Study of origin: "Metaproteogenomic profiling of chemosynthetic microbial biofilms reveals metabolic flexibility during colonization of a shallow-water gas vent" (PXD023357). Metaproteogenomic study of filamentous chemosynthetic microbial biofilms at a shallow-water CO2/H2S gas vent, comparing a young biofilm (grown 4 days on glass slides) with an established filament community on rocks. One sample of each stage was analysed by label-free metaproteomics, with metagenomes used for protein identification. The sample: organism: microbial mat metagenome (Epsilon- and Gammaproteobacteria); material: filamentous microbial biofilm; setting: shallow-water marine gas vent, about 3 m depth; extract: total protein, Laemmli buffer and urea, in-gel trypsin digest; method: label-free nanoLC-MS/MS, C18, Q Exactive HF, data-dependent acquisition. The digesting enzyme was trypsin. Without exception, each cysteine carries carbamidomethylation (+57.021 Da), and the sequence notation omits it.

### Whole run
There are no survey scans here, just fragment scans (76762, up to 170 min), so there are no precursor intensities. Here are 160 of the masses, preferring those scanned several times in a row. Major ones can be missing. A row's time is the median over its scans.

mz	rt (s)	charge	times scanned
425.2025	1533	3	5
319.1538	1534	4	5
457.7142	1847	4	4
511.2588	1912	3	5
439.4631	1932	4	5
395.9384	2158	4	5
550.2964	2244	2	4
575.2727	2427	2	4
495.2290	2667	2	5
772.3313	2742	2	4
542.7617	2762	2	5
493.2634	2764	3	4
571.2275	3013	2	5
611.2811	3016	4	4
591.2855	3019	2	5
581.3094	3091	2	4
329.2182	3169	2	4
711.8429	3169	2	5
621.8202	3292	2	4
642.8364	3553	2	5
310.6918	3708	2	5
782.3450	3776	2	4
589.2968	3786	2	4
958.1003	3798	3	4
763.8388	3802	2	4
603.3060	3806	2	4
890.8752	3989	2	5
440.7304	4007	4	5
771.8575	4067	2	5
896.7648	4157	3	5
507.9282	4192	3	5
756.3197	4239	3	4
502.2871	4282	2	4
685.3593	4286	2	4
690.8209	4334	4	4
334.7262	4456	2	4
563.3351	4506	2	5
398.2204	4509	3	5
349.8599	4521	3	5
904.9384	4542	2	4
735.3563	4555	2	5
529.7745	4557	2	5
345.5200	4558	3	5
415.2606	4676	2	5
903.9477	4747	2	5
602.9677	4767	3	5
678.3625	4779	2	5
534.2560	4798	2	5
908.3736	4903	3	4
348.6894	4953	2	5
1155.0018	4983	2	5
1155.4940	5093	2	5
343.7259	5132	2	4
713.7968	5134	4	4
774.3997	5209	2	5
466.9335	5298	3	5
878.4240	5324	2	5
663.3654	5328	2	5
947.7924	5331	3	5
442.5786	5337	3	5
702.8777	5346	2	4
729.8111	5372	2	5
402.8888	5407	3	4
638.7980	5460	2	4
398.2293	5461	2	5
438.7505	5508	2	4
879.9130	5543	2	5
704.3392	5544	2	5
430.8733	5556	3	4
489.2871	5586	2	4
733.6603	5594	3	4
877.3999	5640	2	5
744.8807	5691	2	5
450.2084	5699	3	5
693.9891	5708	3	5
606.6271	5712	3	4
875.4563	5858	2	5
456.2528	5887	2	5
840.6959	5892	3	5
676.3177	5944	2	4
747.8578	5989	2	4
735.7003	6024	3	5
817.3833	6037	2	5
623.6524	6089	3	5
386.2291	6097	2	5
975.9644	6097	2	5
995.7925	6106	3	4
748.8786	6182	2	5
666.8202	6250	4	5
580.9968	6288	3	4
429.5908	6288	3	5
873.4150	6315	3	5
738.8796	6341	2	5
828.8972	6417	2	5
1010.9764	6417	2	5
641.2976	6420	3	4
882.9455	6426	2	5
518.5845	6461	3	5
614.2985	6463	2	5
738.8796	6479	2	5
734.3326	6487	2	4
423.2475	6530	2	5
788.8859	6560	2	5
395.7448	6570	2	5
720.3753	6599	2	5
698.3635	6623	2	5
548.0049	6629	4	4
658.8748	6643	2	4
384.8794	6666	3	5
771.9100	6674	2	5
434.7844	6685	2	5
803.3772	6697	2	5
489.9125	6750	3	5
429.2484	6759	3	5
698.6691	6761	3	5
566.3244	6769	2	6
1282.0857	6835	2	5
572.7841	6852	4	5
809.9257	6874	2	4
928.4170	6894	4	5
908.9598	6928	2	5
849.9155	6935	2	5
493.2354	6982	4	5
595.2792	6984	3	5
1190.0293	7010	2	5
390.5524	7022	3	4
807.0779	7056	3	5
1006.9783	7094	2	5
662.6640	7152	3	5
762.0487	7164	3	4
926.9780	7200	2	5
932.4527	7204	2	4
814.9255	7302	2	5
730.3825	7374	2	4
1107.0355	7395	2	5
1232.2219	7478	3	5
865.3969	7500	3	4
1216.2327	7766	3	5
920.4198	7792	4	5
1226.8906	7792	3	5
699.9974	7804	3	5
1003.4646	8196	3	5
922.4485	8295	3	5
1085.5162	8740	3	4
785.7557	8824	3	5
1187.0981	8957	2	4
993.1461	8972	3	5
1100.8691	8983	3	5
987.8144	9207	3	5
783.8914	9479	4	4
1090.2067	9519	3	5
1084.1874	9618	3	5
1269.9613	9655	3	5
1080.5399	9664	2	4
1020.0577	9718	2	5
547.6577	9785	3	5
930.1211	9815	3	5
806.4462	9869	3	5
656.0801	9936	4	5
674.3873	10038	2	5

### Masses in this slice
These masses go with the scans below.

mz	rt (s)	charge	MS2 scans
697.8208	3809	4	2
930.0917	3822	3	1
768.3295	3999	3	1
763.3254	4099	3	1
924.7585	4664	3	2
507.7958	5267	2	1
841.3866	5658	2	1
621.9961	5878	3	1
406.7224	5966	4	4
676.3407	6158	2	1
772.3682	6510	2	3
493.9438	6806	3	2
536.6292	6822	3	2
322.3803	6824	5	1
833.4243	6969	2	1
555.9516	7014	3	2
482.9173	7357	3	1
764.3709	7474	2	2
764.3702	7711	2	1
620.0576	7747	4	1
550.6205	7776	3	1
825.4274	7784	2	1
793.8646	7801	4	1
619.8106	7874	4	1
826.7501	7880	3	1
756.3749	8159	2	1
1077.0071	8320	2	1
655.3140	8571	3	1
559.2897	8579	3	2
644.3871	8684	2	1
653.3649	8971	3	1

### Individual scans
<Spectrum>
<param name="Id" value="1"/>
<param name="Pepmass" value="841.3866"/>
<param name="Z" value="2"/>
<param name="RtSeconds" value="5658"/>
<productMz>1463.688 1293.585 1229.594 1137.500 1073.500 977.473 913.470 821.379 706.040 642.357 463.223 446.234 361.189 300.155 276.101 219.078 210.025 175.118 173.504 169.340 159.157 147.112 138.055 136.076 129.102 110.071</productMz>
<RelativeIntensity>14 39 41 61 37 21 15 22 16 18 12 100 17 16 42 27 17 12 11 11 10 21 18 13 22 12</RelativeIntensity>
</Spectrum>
Proposed peptide: AM[+15.9949]GLGVCGVDM[+15.9949]IPSSR, probability 0.95
Peak assignments: y1 at 175.118; y4 at 446.234; y7 at 821.379; y9 at 977.473; y10 at 1137.500; y12 at 1293.585; y14 at 1463.688; b2 at 219.078; b3 at 276.101; y6-64 at 642.357; y9-64 at 913.470; y10-64 at 1073.500; y12-64 at 1229.594

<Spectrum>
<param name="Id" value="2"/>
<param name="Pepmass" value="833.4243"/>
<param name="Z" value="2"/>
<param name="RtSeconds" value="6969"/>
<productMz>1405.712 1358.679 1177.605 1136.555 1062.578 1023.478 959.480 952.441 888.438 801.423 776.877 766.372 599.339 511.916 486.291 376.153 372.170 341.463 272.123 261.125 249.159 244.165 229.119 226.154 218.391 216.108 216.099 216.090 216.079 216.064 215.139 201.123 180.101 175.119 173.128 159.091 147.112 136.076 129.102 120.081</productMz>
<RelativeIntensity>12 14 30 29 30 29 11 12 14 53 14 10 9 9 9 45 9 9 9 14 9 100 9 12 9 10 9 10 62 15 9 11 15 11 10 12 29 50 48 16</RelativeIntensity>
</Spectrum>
Proposed peptide: IM[+15.9949]DIDGYKLDLEPK, probability 0.99
Peak assignments: y1 at 147.112; y2 at 244.165; y4 at 486.291; y9 at 1062.578; y10 at 1177.605; y12 at 1405.712; y13^2 at 776.877; b2 at 261.125; b3 at 376.153; b8 at 952.441; y1-18 at 129.102; y2-18 at 226.154; b8-64 at 888.438; b12-64 at 1358.679; p-64^2 at 801.423; internal DI-28 at 201.123; internal DI at 229.119; imm. Y at 136.076

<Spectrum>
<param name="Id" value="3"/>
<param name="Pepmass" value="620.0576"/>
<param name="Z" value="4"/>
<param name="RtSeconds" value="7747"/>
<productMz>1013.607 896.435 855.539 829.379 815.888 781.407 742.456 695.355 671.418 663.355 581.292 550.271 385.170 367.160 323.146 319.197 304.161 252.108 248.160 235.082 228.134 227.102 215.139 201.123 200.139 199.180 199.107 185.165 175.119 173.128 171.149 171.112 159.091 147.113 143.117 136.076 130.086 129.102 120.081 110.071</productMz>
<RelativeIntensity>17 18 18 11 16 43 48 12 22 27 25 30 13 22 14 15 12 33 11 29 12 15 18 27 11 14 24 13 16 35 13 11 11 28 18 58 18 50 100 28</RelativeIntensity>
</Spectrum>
Proposed peptide: NHAGLGLFYDHDKLN[+0.9840]SIFDATK, probability 0.98
Peak assignments: y1 at 147.113; y2 at 248.160; y3 at 319.197; y5 at 581.292; y7 at 781.407; y8 at 896.435; y12^2 at 695.355; b2 at 252.108; b3 at 323.146; b6 at 550.271; b7 at 663.355; y1-18 at 129.102; y1-17 at 130.086; b2-17 at 235.082; internal GL-28 at 143.117; internal GL at 171.112; internal SI-28 at 173.128; internal SI at 201.123; internal GLG at 228.134; imm. H at 110.071; imm. F at 120.081; imm. Y at 136.076

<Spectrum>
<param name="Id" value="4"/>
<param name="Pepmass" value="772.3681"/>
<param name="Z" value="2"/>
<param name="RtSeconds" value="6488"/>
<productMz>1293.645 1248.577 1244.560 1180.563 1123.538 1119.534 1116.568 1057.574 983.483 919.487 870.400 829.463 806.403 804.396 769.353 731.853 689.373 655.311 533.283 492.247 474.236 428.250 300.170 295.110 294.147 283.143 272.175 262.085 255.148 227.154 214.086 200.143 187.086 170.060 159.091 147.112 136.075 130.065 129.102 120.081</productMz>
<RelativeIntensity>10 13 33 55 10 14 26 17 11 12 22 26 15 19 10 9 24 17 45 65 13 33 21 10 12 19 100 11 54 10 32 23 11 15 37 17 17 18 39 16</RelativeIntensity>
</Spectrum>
Proposed peptide: WLGGM[+15.9949]LTNYPTM[+15.9949]K, probability 0.99
Peak assignments: y1 at 147.112; y2 at 294.147; y4 at 492.247; y5 at 655.311; y6 at 769.353; y7 at 870.400; y8 at 983.483; y11 at 1244.560; b2 at 300.170; y1-18 at 129.102; y4-64 at 428.250; y4-18 at 474.236; y7-64 at 806.403; y8-64 at 919.487; y10-64 at 1123.538; y11-64 at 1180.563; y12-64 at 1293.645; a2 at 272.175; internal GGM[+15.9949] at 262.085; imm. Y at 136.075; imm. W at 159.091

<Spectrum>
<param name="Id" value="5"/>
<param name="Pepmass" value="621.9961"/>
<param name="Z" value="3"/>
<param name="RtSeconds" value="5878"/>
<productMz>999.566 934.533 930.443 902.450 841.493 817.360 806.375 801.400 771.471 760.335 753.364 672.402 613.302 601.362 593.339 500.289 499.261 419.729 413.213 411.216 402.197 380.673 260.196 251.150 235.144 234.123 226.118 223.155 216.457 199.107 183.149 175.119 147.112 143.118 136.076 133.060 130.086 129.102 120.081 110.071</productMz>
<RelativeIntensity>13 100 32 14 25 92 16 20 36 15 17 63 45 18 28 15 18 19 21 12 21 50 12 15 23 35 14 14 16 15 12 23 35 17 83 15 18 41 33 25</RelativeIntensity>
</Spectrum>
Proposed peptide: RLNDNM[+15.9949]GIYVANQVIK, probability 0.99
Peak assignments: y1 at 147.112; y2 at 260.196; y5 at 601.362; y6 at 672.402; y7 at 771.471; y8 at 934.533; b4 at 499.261; b5 at 613.302; b6 at 760.335; b6^2 at 380.673; b7 at 817.360; b8 at 930.443; b13^2 at 753.364; y1-18 at 129.102; y1-17 at 130.086; a8 at 902.450; internal VANQ at 413.213; imm. Y at 136.076

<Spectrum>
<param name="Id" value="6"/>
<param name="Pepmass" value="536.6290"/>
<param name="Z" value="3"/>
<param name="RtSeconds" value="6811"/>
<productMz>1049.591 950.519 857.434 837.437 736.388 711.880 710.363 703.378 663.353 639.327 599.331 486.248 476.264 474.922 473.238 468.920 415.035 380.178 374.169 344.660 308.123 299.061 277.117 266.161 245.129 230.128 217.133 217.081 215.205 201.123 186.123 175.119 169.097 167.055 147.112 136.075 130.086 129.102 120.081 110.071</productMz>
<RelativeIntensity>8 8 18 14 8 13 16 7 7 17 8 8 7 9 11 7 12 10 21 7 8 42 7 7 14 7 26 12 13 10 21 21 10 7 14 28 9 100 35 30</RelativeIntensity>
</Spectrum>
Proposed peptide: GKPFEVLTHLAMHK, probability 0.99
Peak assignments: y1 at 147.112; y4 at 486.248; y5 at 599.331; y6 at 736.388; y7 at 837.437; y8 at 950.519; y9 at 1049.591; y11^2 at 663.353; y12^2 at 711.880; y12^3 at 474.922; b2 at 186.123; y1-18 at 129.102; y1-17 at 130.086; y2-18 at 266.161; b2-17 at 169.097; internal PFE at 374.169; internal PFEV at 473.238; imm. H at 110.071; imm. F at 120.081

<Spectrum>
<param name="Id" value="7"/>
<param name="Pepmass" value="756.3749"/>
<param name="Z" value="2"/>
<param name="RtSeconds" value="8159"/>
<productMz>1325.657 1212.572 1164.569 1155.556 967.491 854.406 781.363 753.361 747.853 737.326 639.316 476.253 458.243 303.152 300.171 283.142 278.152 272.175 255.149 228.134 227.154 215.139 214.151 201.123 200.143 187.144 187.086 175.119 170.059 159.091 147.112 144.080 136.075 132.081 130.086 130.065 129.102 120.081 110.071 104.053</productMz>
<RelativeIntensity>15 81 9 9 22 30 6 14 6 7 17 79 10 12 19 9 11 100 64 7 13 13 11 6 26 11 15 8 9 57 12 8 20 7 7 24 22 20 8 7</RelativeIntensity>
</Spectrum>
Relative to scan 4, this peptide measures about 31.99 Da lighter. Recurring here: scan 4's b2 and y1. Moved by the same mass: that scan's y11 to 1212.572.
Proposed peptide: WLGGMLTNYPTMK, probability 0.99
Peak assignments: y1 at 147.112; y2 at 278.152; y4 at 476.253; y5 at 639.316; y6 at 753.361; y7 at 854.406; y8 at 967.491; y10 at 1155.556; y11 at 1212.572; y12 at 1325.657; b2 at 300.171; y1-18 at 129.102; y1-17 at 130.086; y4-18 at 458.243; a2 at 272.175; p-17^2 at 747.853; internal LT-28 at 187.144; internal LT at 215.139; internal LGG at 228.134; imm. M at 104.053; imm. Y at 136.075; imm. W at 159.091

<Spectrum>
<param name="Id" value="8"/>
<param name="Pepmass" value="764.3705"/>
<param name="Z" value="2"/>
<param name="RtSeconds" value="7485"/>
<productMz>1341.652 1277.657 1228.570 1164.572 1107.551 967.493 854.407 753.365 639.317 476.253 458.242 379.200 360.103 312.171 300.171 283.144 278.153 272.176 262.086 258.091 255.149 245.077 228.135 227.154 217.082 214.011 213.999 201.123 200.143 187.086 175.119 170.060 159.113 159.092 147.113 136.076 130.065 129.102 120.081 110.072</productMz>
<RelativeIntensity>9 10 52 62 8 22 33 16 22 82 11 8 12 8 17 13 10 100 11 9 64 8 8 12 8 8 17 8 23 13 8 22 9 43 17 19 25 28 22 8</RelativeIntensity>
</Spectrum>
Compared with scan 4, this peptide measures about 16.00 Da lighter. Shared peaks include scan 4's b2 and y1. Moved by the same mass: that scan's y2 to 278.153, y4 to 476.253, y5 to 639.317, y6 to 753.365, y7 to 854.407.
Proposed peptide: WLGGM[+15.9949]LTNYPTMK, probability 0.99
Peak assignments: y1 at 147.113; y2 at 278.153; y3 at 379.200; y4 at 476.253; y5 at 639.317; y6 at 753.365; y7 at 854.407; y8 at 967.493; y11 at 1228.570; y12 at 1341.652; b2 at 300.171; y1-18 at 129.102; y4-18 at 458.242; y10-64 at 1107.551; y11-64 at 1164.572; y12-64 at 1277.657; a2 at 272.176; internal LGG at 228.135; internal GGM[+15.9949] at 262.086; imm. Y at 136.076; imm. W at 159.092

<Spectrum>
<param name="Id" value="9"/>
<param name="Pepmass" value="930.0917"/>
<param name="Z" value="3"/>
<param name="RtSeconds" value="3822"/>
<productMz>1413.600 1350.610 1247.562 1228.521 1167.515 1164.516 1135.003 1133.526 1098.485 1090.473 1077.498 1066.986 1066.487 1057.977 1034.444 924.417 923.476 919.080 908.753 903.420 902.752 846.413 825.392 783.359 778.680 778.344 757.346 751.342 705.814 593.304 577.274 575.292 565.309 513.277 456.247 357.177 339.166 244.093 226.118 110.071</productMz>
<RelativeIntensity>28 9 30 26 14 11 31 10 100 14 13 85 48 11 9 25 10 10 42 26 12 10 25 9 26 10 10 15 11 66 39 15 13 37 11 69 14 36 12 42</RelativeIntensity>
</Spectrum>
Proposed peptide: ENLVHPNDDVNKGQSSNDTFPTGM[+15.9949]R, probability 0.90
Peak assignments: y5 at 577.274; y7 at 825.392; y11 at 1228.521; y13 at 1413.600; y20^2 at 1098.485; b2 at 244.093; b3 at 357.177; b4 at 456.247; b5 at 593.304; b9 at 1034.444; b10 at 1133.526; b11 at 1247.562; y5-64 at 513.277; y10-64 at 1077.498; y20-64^2 at 1066.487; b3-18 at 339.166; b5-18 at 575.292; a5 at 565.309; p-64^3 at 908.753; p-17^3 at 924.417; imm. H at 110.071; y20-64^2 iso1 at 1066.986

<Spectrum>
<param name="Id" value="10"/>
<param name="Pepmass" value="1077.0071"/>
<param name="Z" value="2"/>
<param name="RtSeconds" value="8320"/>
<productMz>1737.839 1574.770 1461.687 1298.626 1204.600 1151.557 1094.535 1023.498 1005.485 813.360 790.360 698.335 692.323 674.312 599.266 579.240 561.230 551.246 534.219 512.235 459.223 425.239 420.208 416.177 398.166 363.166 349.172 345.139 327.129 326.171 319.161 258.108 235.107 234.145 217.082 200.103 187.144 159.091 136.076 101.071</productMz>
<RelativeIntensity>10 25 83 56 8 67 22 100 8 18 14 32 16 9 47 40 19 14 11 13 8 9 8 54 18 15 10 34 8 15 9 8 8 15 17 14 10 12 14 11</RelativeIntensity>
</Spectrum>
Proposed peptide: unidentified

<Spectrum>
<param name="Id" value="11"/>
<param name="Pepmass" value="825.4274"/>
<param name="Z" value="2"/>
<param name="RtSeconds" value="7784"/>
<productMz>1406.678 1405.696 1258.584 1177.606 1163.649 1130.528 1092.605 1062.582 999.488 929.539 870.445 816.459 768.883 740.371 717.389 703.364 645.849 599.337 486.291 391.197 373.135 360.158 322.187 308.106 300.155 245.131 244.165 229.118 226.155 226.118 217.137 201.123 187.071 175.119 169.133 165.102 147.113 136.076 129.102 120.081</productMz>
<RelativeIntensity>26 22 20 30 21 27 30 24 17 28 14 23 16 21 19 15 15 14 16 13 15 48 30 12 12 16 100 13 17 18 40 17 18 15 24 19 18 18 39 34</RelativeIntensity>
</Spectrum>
Relative to scan 2, this peptide measures about 15.99 Da lighter. Recurring here: scan 2's y1, y2, y4, y9 and y10. Shifted by that mass, divided by the ion's charge: that scan's b2 to 245.131, b3 to 360.158, y13^2 to 768.883.
Proposed peptide: IMDIDGYKLDLEPK, probability 0.99
Peak assignments: y1 at 147.113; y2 at 244.165; y4 at 486.291; y9 at 1062.582; y10 at 1177.606; y11^2 at 645.849; y12^2 at 703.364; y13^2 at 768.883; b2 at 245.131; b3 at 360.158; b12 at 1406.678; y1-18 at 129.102; y2-18 at 226.155; a2 at 217.137; internal DI-28 at 201.123; internal DI at 229.118; imm. Y at 136.076

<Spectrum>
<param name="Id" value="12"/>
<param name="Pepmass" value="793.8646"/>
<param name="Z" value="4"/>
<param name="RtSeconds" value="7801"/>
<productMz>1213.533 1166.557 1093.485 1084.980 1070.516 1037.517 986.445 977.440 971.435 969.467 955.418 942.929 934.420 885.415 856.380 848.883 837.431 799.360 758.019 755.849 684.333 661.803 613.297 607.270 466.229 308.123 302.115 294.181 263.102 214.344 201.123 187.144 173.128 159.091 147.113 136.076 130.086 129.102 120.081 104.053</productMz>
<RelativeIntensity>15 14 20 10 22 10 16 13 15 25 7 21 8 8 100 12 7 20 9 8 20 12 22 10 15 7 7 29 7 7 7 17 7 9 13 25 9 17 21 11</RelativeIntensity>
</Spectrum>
Proposed peptide: QEEREALDKLNAEQDDSMTLGDAFGDFK, probability 0.90
Peak assignments: y1 at 147.113; y2 at 294.181; y4 at 466.229; y5 at 613.297; y6 at 684.333; y7 at 799.360; y8 at 856.380; y9 at 969.467; y10 at 1070.516; b8 at 971.435; b15^2 at 885.415; b16^2 at 942.929; b17^2 at 986.445; y1-18 at 129.102; y1-17 at 130.086; b16-17^2 at 934.420; b17-18^2 at 977.440; b19-18^2 at 1093.485; internal DF at 263.102; imm. M at 104.053; imm. F at 120.081

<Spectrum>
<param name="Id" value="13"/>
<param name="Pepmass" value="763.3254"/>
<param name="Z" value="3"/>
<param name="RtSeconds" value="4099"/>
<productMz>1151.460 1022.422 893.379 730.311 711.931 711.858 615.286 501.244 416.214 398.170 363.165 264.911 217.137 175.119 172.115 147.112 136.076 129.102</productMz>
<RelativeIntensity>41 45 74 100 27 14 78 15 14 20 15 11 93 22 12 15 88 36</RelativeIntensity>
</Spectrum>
Proposed peptide: MLNKDEYNQEEYNDYYR as its M+1 isotope, probability 0.50; MLN[+0.9840]KDQYNQEEYNDYYR as its M+1 isotope, probability 0.20; MLNKDQYN[+0.9840]QEEYNDYYR as its M+1 isotope, probability 0.10; MLNKDQ[+0.9840]YNQEEYNDYYR as its M+1 isotope, probability 0.05
Peak assignments (top candidate): y1 at 175.119; y3 at 501.244; y5 at 730.311; y6 at 893.379; y7 at 1022.422; y8 at 1151.460; a2 at 217.137; imm. Y at 136.076

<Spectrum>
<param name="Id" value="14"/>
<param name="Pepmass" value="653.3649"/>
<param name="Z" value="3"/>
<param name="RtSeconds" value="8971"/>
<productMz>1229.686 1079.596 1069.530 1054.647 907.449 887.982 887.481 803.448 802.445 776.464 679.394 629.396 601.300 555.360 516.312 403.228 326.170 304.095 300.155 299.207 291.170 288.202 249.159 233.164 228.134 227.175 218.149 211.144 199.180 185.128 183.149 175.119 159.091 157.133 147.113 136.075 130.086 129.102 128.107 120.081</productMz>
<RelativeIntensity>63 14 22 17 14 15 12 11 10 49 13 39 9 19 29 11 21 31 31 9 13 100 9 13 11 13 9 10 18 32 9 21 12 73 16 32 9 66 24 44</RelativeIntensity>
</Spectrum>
Proposed peptide: ALDMGIKPENIFILDLR, probability 0.99
Peak assignments: y1 at 175.119; y2 at 288.202; y3 at 403.228; y4 at 516.312; y5 at 629.396; y6 at 776.464; y10 at 1229.686; y11^2 at 679.394; y15^2 at 887.481; b2 at 185.128; b3 at 300.155; b6 at 601.300; b10 at 1069.530; a2 at 157.133; internal IL-28 at 199.180; internal IL at 227.175; internal NI at 228.134; internal GIK at 299.207; internal DMG at 304.095; imm. F at 120.081; y15^2 iso1 at 887.982

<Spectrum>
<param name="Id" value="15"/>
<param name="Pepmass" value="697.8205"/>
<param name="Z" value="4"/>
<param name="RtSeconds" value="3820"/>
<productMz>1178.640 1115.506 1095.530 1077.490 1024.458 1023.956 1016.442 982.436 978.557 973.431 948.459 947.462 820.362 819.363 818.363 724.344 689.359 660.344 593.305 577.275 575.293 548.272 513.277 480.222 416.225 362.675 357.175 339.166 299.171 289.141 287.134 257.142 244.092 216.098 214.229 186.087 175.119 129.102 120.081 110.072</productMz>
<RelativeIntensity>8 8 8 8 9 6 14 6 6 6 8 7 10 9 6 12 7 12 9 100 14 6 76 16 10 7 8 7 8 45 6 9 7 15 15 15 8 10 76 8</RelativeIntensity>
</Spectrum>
Same neutral mass as scan 9, in a different charge state and at about the same time. Recurring here: that scan's b2, b3, b5 and y5.
Proposed peptide: ENLVHPNDDVNKGQSSNDTFPTGM[+15.9949]R, probability 0.90
Peak assignments: y1 at 175.119; y4 at 480.222; y5 at 577.275; y5^2 at 289.141; y6 at 724.344; y6^2 at 362.675; b2 at 244.092; b3 at 357.175; b5 at 593.305; b18^2 at 982.436; y4-64 at 416.225; y5-64 at 513.277; y5-64^2 at 257.142; y6-64 at 660.344; y10-64 at 1077.490; y15-18^2 at 819.363; b3-18 at 339.166; b5-18 at 575.293; b9-18 at 1016.442; b10-18 at 1115.506; b18-18^2 at 973.431; b19-18^2 at 1023.956; b19-17^2 at 1024.458; a2 at 216.098; internal GQ at 186.087; imm. H at 110.072; imm. F at 120.081

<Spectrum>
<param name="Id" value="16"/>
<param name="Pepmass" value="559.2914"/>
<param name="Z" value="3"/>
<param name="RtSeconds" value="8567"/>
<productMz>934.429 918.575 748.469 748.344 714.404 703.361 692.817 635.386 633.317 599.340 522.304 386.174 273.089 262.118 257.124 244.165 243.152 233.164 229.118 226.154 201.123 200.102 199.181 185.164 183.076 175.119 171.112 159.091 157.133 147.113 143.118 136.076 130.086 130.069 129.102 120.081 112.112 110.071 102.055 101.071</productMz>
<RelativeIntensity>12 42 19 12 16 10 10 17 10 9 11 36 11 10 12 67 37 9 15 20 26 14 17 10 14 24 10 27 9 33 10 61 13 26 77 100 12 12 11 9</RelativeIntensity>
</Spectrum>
Proposed peptide: [+26.0157]-IMDIDGYKLDLEPK, probability 0.40
Peak assignments: y1 at 147.113; y2 at 244.165; y6 at 714.404; y12^2 at 703.361; b3 at 386.174; y1-18 at 129.102; y1-17 at 130.086; y2-18 at 226.154; a1 at 112.112; a2 at 243.152; imm. E at 102.055; imm. Y at 136.076

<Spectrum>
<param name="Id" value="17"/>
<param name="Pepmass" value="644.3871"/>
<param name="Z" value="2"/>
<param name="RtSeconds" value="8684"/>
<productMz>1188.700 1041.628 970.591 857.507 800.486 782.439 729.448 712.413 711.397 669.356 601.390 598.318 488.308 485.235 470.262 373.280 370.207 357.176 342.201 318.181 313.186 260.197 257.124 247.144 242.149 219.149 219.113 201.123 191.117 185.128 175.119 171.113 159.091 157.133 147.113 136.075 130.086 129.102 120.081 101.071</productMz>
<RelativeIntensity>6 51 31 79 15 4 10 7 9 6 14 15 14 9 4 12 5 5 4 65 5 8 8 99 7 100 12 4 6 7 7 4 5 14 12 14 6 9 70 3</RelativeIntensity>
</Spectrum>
Proposed peptide: VFALGAQLDLLK, probability 0.99
Peak assignments: y1 at 147.113; y2 at 260.197; y3 at 373.280; y4 at 488.308; y5 at 601.390; y6 at 729.448; y7 at 800.486; y8 at 857.507; y9 at 970.591; y10 at 1041.628; y11 at 1188.700; b2 at 247.144; b3 at 318.181; y1-18 at 129.102; y1-17 at 130.086; a2 at 219.149; internal AL-28 at 157.133; internal LG at 171.113; internal AL at 185.128; internal FA-28 at 191.117; internal FA at 219.113; internal QL at 242.149; internal GAQ at 257.124; internal AQL at 313.186; internal LDL at 342.201; internal QLD at 357.176; internal LGAQ at 370.207; internal QLDL at 470.262; imm. Q at 101.071; imm. F at 120.081

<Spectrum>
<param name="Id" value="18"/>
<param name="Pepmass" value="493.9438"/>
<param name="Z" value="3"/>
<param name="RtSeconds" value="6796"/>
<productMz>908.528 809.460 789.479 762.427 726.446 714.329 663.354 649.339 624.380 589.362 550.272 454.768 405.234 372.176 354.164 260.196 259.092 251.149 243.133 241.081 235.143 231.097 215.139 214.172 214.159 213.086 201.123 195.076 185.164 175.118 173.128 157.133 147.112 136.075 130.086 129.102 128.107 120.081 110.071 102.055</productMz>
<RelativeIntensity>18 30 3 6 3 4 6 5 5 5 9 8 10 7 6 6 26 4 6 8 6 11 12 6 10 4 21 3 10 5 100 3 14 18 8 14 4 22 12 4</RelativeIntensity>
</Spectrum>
Proposed peptide: SLEEIVGQNHLLK, probability 0.99
Peak assignments: y1 at 147.112; y2 at 260.196; y5 at 624.380; y7 at 809.460; y7^2 at 405.234; y8 at 908.528; y8^2 at 454.768; b2 at 201.123; y1-18 at 129.102; y1-17 at 130.086; a2 at 173.128; internal LE-28 at 215.139; internal EE-28 at 231.097; internal EE-18 at 241.081; internal LE at 243.133; internal HL at 251.149; internal EE at 259.092; internal LEE-18 at 354.164; internal LEE at 372.176; imm. E at 102.055; imm. H at 110.071

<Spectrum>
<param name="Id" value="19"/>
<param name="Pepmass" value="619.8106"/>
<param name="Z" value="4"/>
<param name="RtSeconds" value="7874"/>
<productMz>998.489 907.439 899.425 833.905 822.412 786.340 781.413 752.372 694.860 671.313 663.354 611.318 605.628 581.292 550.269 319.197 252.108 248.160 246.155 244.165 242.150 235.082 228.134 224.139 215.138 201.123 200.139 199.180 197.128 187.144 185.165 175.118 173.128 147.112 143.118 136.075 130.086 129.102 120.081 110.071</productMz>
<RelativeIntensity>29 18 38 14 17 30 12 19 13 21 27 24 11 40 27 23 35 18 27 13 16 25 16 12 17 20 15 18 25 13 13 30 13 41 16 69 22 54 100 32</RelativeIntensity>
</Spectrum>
Compared with scan 3, this peptide measures about 0.99 Da lighter. Recurring here: that scan's b2, b6, b7, y1, y2, y3, y5 and y7. Shifted by that mass, divided by the ion's charge: scan 3's y12^2 to 694.860.
Proposed peptide: NHAGLGLFYDHDKLNSIFDATK, probability 0.99
Peak assignments: y1 at 147.112; y2 at 248.160; y3 at 319.197; y5 at 581.292; y7 at 781.413; y12^2 at 694.860; y13^2 at 752.372; y14^2 at 833.905; y15^2 at 907.439; b2 at 252.108; b6 at 550.269; b7 at 663.354; y1-18 at 129.102; y1-17 at 130.086; b2-17 at 235.082; internal SI-28 at 173.128; internal LN-28 at 200.139; internal SI at 201.123; internal LN at 228.134; internal AGL at 242.150; imm. H at 110.071; imm. F at 120.081; imm. Y at 136.075

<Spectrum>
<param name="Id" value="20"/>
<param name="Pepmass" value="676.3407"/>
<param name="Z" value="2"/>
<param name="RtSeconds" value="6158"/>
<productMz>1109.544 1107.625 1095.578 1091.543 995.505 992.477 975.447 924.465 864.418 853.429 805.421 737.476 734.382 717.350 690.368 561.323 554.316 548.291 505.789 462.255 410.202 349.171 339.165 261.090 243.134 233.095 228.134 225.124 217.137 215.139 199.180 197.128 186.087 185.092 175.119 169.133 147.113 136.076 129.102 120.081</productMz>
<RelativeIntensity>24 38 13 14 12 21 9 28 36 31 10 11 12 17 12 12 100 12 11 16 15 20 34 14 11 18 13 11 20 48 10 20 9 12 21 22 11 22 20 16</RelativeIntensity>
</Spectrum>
Proposed peptide: EINAAYEVLSDK, probability 0.99
Peak assignments: y1 at 147.113; y3 at 349.171; y4 at 462.255; y5 at 561.323; y6 at 690.368; y7 at 853.429; y8 at 924.465; y9 at 995.505; y10 at 1109.544; b2 at 243.134; y1-18 at 129.102; y10-18 at 1091.543; b2-18 at 225.124; b3-18 at 339.165; b4-18 at 410.202; a2 at 215.139; imm. Y at 136.076

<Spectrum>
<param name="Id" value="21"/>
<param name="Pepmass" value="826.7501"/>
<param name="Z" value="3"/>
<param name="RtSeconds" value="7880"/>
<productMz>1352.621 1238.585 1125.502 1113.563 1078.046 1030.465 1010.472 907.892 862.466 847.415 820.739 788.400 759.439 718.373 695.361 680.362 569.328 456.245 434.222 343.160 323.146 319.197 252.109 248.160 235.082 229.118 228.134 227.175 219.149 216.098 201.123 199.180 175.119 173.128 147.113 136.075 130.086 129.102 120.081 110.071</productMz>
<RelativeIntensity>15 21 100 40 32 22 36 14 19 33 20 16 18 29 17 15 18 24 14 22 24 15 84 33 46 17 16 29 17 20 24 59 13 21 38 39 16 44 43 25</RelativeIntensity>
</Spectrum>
Proposed peptide: NHAGLGLFYDHDKLNSIFDATK as its M+2 isotope, probability 0.70; NHAGLGLFYDHDKLN[+0.9840]SIFDATK as its M+1 isotope, probability 0.20
A deamidated peptide is hard to tell from a heavier isotope of the unmodified one.
Peak assignments (top candidate): y1 at 147.113; y2 at 248.160; y3 at 319.197; y4 at 434.222; b2 at 252.109; b3 at 323.146; y1-18 at 129.102; y1-17 at 130.086; b2-17 at 235.082; internal GLG at 228.134; imm. H at 110.071; imm. F at 120.081; imm. Y at 136.075

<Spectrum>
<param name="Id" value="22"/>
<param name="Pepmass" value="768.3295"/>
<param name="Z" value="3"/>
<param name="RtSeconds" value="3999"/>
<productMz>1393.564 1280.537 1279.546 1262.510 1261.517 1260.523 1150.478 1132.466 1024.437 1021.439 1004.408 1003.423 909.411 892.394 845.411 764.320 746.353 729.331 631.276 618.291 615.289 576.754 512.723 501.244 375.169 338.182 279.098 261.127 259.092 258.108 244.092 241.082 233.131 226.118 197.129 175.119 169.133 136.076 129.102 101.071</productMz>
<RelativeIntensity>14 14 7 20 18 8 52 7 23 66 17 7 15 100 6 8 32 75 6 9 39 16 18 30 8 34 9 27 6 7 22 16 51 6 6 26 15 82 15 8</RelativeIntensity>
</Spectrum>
Proposed peptide: M[+15.9949]LNKDQYNQEEYNDYYR as its M+1 isotope, probability 0.75; M[+15.9949]LNKDQYNEQEYNDYYR as its M+1 isotope, probability 0.20
The order of two neighbouring residues is in doubt.
Peak assignments (top candidate): y1 at 175.119; y2 at 338.182; y3 at 501.244; y10 at 1393.564; y15^2 at 1021.439; b2 at 261.127; b3 at 375.169; b5 at 618.291; b6 at 746.353; b7 at 909.411; y7-18 at 1004.408; y9-18 at 1261.517; y9-17 at 1262.510; b2-64 at 197.129; b6-17 at 729.331; b7-64 at 845.411; b7-17 at 892.394; a2 at 233.131; internal EE-18 at 241.082; internal DQ at 244.092; internal QE at 258.108; internal EE at 259.092; internal DY at 279.098; imm. Q at 101.071; imm. Y at 136.076

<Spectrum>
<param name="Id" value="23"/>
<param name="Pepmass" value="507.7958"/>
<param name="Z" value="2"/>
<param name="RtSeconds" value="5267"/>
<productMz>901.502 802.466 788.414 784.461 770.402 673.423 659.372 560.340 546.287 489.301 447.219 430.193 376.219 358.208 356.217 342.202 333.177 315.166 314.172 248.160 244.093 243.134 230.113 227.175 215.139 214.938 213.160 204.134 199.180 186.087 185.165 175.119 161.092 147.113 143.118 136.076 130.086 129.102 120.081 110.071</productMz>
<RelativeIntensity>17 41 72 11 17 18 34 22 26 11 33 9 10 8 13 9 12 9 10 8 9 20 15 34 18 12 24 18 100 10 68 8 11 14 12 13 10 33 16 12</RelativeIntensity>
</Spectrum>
Proposed peptide: LLELVNEGK, probability 0.99
Peak assignments: y1 at 147.113; y2 at 204.134; y3 at 333.177; y4 at 447.219; y5 at 546.287; y6 at 659.372; y7 at 788.414; y8 at 901.502; b2 at 227.175; b3 at 356.217; y1-18 at 129.102; y1-17 at 130.086; y3-18 at 315.166; y4-17 at 430.193; y7-18 at 770.402; a2 at 199.180; internal LV-28 at 185.165; internal LV at 213.160; internal LE-28 at 215.139; internal LE at 243.134; internal NE at 244.093; internal ELV at 342.202

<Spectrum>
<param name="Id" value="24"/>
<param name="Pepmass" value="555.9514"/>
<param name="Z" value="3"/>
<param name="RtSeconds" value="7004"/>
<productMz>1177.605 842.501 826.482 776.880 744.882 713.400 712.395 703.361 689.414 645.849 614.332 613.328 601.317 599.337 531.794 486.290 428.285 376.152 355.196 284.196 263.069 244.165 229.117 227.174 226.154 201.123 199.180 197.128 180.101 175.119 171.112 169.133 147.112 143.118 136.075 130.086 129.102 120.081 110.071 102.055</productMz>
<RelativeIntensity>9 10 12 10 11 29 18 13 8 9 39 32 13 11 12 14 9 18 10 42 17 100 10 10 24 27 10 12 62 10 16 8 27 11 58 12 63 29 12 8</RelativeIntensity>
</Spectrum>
The same neutral mass as scan 2, at another charge. The peaks in common include scan 2's b3, y1, y2, y4, y10 and y13^2.
Proposed peptide: IM[+15.9949]DIDGYKLDLEPK, probability 0.99
Peak assignments: y1 at 147.112; y2 at 244.165; y4 at 486.290; y5 at 601.317; y7 at 842.501; y9^2 at 531.794; y10 at 1177.605; y11^2 at 645.849; y12^2 at 703.361; y13^2 at 776.880; b3 at 376.152; y1-18 at 129.102; y1-17 at 130.086; y2-18 at 226.154; y3-18 at 355.196; y13-64^2 at 744.882; b2-64 at 197.128; imm. E at 102.055; imm. Y at 136.075

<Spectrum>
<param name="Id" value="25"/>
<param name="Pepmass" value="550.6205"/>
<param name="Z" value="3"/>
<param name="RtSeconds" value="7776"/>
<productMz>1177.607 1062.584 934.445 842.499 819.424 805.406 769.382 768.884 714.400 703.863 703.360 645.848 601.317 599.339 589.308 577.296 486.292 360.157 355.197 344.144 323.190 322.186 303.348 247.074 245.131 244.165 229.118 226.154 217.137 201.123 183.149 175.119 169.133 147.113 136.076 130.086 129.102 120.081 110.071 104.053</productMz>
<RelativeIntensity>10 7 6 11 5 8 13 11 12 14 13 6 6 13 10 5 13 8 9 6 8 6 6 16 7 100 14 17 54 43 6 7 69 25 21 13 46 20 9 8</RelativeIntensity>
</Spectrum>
Same neutral mass as scan 11, in a different charge state and at about the same time. Shared peaks include scan 11's y1, y2, y4, y9, y10, y11^2, y12^2 and y13^2.
Proposed peptide: IMDIDGYKLDLEPK, probability 0.99
Peak assignments: y1 at 147.113; y2 at 244.165; y4 at 486.292; y5 at 601.317; y6 at 714.400; y7 at 842.499; y9 at 1062.584; y10 at 1177.607; y10^2 at 589.308; y11^2 at 645.848; y12^2 at 703.360; y13^2 at 768.884; b2 at 245.131; b3 at 360.157; y1-18 at 129.102; y1-17 at 130.086; y2-18 at 226.154; y3-18 at 355.197; a2 at 217.137; internal DI-28 at 201.123; internal DI at 229.118; internal MD at 247.074; internal DID at 344.144; imm. M at 104.053; imm. Y at 136.076; y12^2 iso1 at 703.863; y13^2 iso1 at 769.382

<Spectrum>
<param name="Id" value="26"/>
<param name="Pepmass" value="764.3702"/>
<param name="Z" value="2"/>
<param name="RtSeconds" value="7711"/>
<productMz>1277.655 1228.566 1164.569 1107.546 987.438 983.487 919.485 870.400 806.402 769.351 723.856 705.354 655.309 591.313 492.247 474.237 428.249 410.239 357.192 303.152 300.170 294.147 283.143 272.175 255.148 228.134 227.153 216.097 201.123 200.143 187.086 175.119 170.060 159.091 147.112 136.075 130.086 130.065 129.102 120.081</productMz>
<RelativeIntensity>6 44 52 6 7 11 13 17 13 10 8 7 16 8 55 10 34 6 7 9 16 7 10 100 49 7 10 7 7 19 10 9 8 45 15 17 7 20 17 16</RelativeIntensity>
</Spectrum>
Same precursor as scan 8, but 4 min later. A modification may sit on another residue here, which would move the fragments between the two sites. The peaks in common include that scan's b2, y1 and y11.
Proposed peptide: WLGGMLTNYPTM[+15.9949]K, probability 0.99
Peak assignments: y1 at 147.112; y2 at 294.147; y4 at 492.247; y5 at 655.309; y6 at 769.351; y7 at 870.400; y8 at 983.487; y11 at 1228.566; b2 at 300.170; b3 at 357.192; y1-18 at 129.102; y1-17 at 130.086; y4-64 at 428.249; y4-18 at 474.237; y5-64 at 591.313; y6-64 at 705.354; y7-64 at 806.402; y8-64 at 919.485; y10-64 at 1107.546; y11-64 at 1164.569; y12-64 at 1277.655; a2 at 272.175; internal TN at 216.097; internal LGG at 228.134; imm. Y at 136.075; imm. W at 159.091

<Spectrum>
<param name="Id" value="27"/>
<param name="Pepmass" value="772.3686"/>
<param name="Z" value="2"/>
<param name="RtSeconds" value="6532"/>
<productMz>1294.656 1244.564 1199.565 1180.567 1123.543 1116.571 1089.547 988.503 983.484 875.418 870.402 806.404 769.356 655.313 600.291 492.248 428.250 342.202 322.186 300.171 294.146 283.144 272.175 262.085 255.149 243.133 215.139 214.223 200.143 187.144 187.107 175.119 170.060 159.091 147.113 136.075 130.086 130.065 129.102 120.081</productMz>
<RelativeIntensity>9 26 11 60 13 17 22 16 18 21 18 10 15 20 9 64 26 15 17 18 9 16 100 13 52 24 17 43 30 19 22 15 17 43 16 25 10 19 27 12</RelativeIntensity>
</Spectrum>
Same precursor as scan 4. Recurring here: scan 4's y1, y2, y4, y5, y6, y7, y8 and y11.
Proposed peptide: WLGGM[+15.9949]LTNYPTM[+15.9949]K, probability 0.99
Peak assignments: y1 at 147.113; y2 at 294.146; y4 at 492.248; y5 at 655.313; y6 at 769.356; y7 at 870.402; y8 at 983.484; y11 at 1244.564; b2 at 300.171; y1-18 at 129.102; y1-17 at 130.086; y4-64 at 428.250; y7-64 at 806.404; y10-64 at 1123.543; y11-64 at 1180.567; a2 at 272.175; internal LT-28 at 187.144; internal LT at 215.139; internal GGM[+15.9949] at 262.085; imm. Y at 136.075; imm. W at 159.091

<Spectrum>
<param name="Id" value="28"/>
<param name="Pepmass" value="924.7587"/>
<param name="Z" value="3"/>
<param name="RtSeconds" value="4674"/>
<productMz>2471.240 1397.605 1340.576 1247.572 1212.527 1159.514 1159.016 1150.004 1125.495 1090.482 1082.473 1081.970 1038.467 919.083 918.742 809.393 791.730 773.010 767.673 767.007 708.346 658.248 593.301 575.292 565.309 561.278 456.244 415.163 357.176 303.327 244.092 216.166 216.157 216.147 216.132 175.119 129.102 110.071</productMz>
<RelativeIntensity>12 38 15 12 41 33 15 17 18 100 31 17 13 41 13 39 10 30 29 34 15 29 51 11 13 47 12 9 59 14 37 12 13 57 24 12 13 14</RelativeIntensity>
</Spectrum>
Relative to scan 15, this peptide measures about 16.00 Da lighter. Recurring here: that scan's b2, b3, b5 and y1. Moved by the same mass: that scan's y5 to 561.278, y6 to 708.346.
Proposed peptide: ENLVHPNDDVNKGQSSNDTFPTGMR, probability 0.99
Peak assignments: y1 at 175.119; y5 at 561.278; y6 at 708.346; y7 at 809.393; y9 at 1038.467; y10 at 1125.495; y11 at 1212.527; y12 at 1340.576; y13 at 1397.605; y20^2 at 1090.482; y21^2 at 1159.016; b2 at 244.092; b3 at 357.176; b4 at 456.244; b5 at 593.301; b11 at 1247.572; y20-17^2 at 1081.970; y21-18^2 at 1150.004; b5-18 at 575.292; a5 at 565.309; p-17^3 at 919.083; imm. H at 110.071; y20-17^2 iso1 at 1082.473; y21^2 iso1 at 1159.514

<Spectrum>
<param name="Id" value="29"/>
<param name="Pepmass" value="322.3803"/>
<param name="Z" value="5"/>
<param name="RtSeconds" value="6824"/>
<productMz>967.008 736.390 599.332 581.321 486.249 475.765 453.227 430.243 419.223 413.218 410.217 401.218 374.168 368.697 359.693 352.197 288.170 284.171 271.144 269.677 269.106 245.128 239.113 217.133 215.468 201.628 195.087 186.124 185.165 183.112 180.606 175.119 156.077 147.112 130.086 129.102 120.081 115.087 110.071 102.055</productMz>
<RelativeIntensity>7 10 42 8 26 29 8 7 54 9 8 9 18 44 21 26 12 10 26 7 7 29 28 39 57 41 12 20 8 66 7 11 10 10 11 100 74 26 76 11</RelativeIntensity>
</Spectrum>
The same neutral mass as scan 6, in a different charge state and at about the same time. Recurring here: scan 6's b2, y1, y4, y5 and y6.
Proposed peptide: GKPFEVLTHLAMHK, probability 0.99
Peak assignments: y1 at 147.112; y2 at 284.171; y4 at 486.249; y5 at 599.332; y6 at 736.390; y6^2 at 368.697; y7^2 at 419.223; y8^2 at 475.765; b2 at 186.124; b4 at 430.243; y1-18 at 129.102; y1-17 at 130.086; y7-18^2 at 410.217; b4-17 at 413.218; b5-18^2 at 271.144; internal PF-28 at 217.133; internal TH at 239.113; internal PF at 245.128; internal MH at 269.106; internal LTH at 352.197; internal PFE at 374.168; internal HLAM at 453.227; imm. E at 102.055; imm. H at 110.071; imm. F at 120.081

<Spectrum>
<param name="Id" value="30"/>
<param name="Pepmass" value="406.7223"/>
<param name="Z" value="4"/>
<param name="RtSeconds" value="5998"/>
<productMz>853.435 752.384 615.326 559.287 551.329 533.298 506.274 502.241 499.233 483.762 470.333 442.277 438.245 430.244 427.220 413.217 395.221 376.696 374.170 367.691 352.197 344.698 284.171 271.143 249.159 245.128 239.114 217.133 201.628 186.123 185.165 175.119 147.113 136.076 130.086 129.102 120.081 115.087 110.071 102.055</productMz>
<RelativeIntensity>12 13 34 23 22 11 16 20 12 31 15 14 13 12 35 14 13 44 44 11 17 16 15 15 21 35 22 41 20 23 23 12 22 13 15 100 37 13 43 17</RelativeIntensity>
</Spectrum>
Compared with scan 6, the neutral mass is about 15.99 Da heavier. Recurring here: scan 6's b2 and y1. Moved by the same mass: scan 6's y4 to 502.241, y5 to 615.326, y6 to 752.384, y7 to 853.435.
Proposed peptide: GKPFEVLTHLAM[+15.9949]HK, probability 0.99
Peak assignments: y1 at 147.113; y2 at 284.171; y4 at 502.241; y5 at 615.326; y6 at 752.384; y6^2 at 376.696; y7 at 853.435; y7^2 at 427.220; y8^2 at 483.762; y9^2 at 533.298; b2 at 186.123; b4 at 430.244; b5 at 559.287; y1-18 at 129.102; y1-17 at 130.086; y4-64 at 438.245; y5-64 at 551.329; y6-64^2 at 344.698; y7-64^2 at 395.221; b4-17 at 413.217; b5-18^2 at 271.143; internal PF-28 at 217.133; internal TH at 239.114; internal PF at 245.128; internal LTH at 352.197; internal PFE at 374.170; imm. E at 102.055; imm. H at 110.071; imm. F at 120.081

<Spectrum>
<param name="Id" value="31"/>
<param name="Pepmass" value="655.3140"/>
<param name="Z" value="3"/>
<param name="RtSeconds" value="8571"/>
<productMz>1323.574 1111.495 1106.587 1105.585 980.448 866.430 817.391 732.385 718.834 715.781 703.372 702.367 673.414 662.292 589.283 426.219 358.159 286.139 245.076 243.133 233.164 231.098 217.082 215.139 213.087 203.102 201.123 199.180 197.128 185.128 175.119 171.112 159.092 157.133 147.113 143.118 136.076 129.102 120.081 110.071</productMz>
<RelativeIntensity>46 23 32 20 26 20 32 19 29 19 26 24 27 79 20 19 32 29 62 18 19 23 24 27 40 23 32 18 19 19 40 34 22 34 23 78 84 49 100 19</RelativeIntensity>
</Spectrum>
Proposed peptide: GLDEILPDMYDLYHNR, probability 0.99
Peak assignments: y1 at 175.119; y3 at 426.219; y4 at 589.283; y5 at 702.367; y6 at 817.391; y7 at 980.448; y8 at 1111.495; y10 at 1323.574; y10^2 at 662.292; y11^2 at 718.834; b2 at 171.112; b3 at 286.139; a2 at 143.118; internal PD at 213.087; internal EI-28 at 215.139; internal DE-28 at 217.082; internal EI at 243.133; internal DE at 245.076; internal LDE at 358.159; imm. H at 110.071; imm. Y at 136.076

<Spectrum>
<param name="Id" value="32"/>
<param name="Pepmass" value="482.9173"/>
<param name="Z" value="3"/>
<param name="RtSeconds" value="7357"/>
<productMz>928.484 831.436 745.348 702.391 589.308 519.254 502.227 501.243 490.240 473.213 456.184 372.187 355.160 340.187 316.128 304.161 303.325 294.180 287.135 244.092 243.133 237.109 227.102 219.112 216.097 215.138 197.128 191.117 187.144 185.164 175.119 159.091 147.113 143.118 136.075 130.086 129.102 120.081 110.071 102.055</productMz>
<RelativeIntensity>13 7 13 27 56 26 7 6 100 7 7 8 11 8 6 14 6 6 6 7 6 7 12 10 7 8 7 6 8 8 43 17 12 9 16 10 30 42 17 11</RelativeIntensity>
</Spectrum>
Proposed peptide: NEKFPELVWER, probability 0.99
Peak assignments: y1 at 175.119; y2 at 304.161; y3 at 490.240; y4 at 589.308; y5 at 702.391; y6 at 831.436; y7 at 928.484; b2 at 244.092; b3 at 372.187; b4 at 519.254; b6 at 745.348; y2-17 at 287.135; y3-17 at 473.213; y3-17^2 at 237.109; b3-17 at 355.160; b4-18 at 501.243; b4-17 at 502.227; a2 at 216.097; internal EL-28 at 215.138; internal PE at 227.102; internal EL at 243.133; internal WE at 316.128; internal PEL at 340.187; imm. E at 102.055; imm. F at 120.081; imm. W at 159.091

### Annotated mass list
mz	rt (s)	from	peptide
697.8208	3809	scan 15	ENLVHPNDDVNKGQSSNDTFPTGM[+15.9949]R
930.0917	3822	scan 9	ENLVHPNDDVNKGQSSNDTFPTGM[+15.9949]R
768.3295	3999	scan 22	M[+15.9949]LNKDQYNQEEYNDYYR as its M+1 isotope (uncertain)
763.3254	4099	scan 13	MLNKDEYNQEEYNDYYR as its M+1 isotope (uncertain)
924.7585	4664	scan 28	ENLVHPNDDVNKGQSSNDTFPTGMR
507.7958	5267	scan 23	LLELVNEGK
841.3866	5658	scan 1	AM[+15.9949]GLGVCGVDM[+15.9949]IPSSR
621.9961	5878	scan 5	RLNDNM[+15.9949]GIYVANQVIK
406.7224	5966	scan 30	GKPFEVLTHLAM[+15.9949]HK
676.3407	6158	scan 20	EINAAYEVLSDK
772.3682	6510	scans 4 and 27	WLGGM[+15.9949]LTNYPTM[+15.9949]K
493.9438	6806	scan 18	SLEEIVGQNHLLK
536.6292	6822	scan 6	GKPFEVLTHLAMHK
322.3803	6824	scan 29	GKPFEVLTHLAMHK
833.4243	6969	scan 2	IM[+15.9949]DIDGYKLDLEPK
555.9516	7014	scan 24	IM[+15.9949]DIDGYKLDLEPK
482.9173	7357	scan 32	NEKFPELVWER
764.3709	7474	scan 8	WLGGM[+15.9949]LTNYPTMK
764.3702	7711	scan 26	WLGGMLTNYPTM[+15.9949]K
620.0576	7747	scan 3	NHAGLGLFYDHDKLN[+0.9840]SIFDATK
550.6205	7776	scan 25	IMDIDGYKLDLEPK
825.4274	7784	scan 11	IMDIDGYKLDLEPK
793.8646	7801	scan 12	QEEREALDKLNAEQDDSMTLGDAFGDFK
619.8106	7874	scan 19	NHAGLGLFYDHDKLNSIFDATK
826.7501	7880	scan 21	NHAGLGLFYDHDKLNSIFDATK as its M+2 isotope (uncertain)
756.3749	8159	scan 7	WLGGMLTNYPTMK
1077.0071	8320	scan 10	unknown
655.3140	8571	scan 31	GLDEILPDMYDLYHNR
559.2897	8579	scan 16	[+26.0157]-IMDIDGYKLDLEPK (only a guess)
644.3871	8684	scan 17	VFALGAQLDLLK
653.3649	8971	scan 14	ALDMGIKPENIFILDLR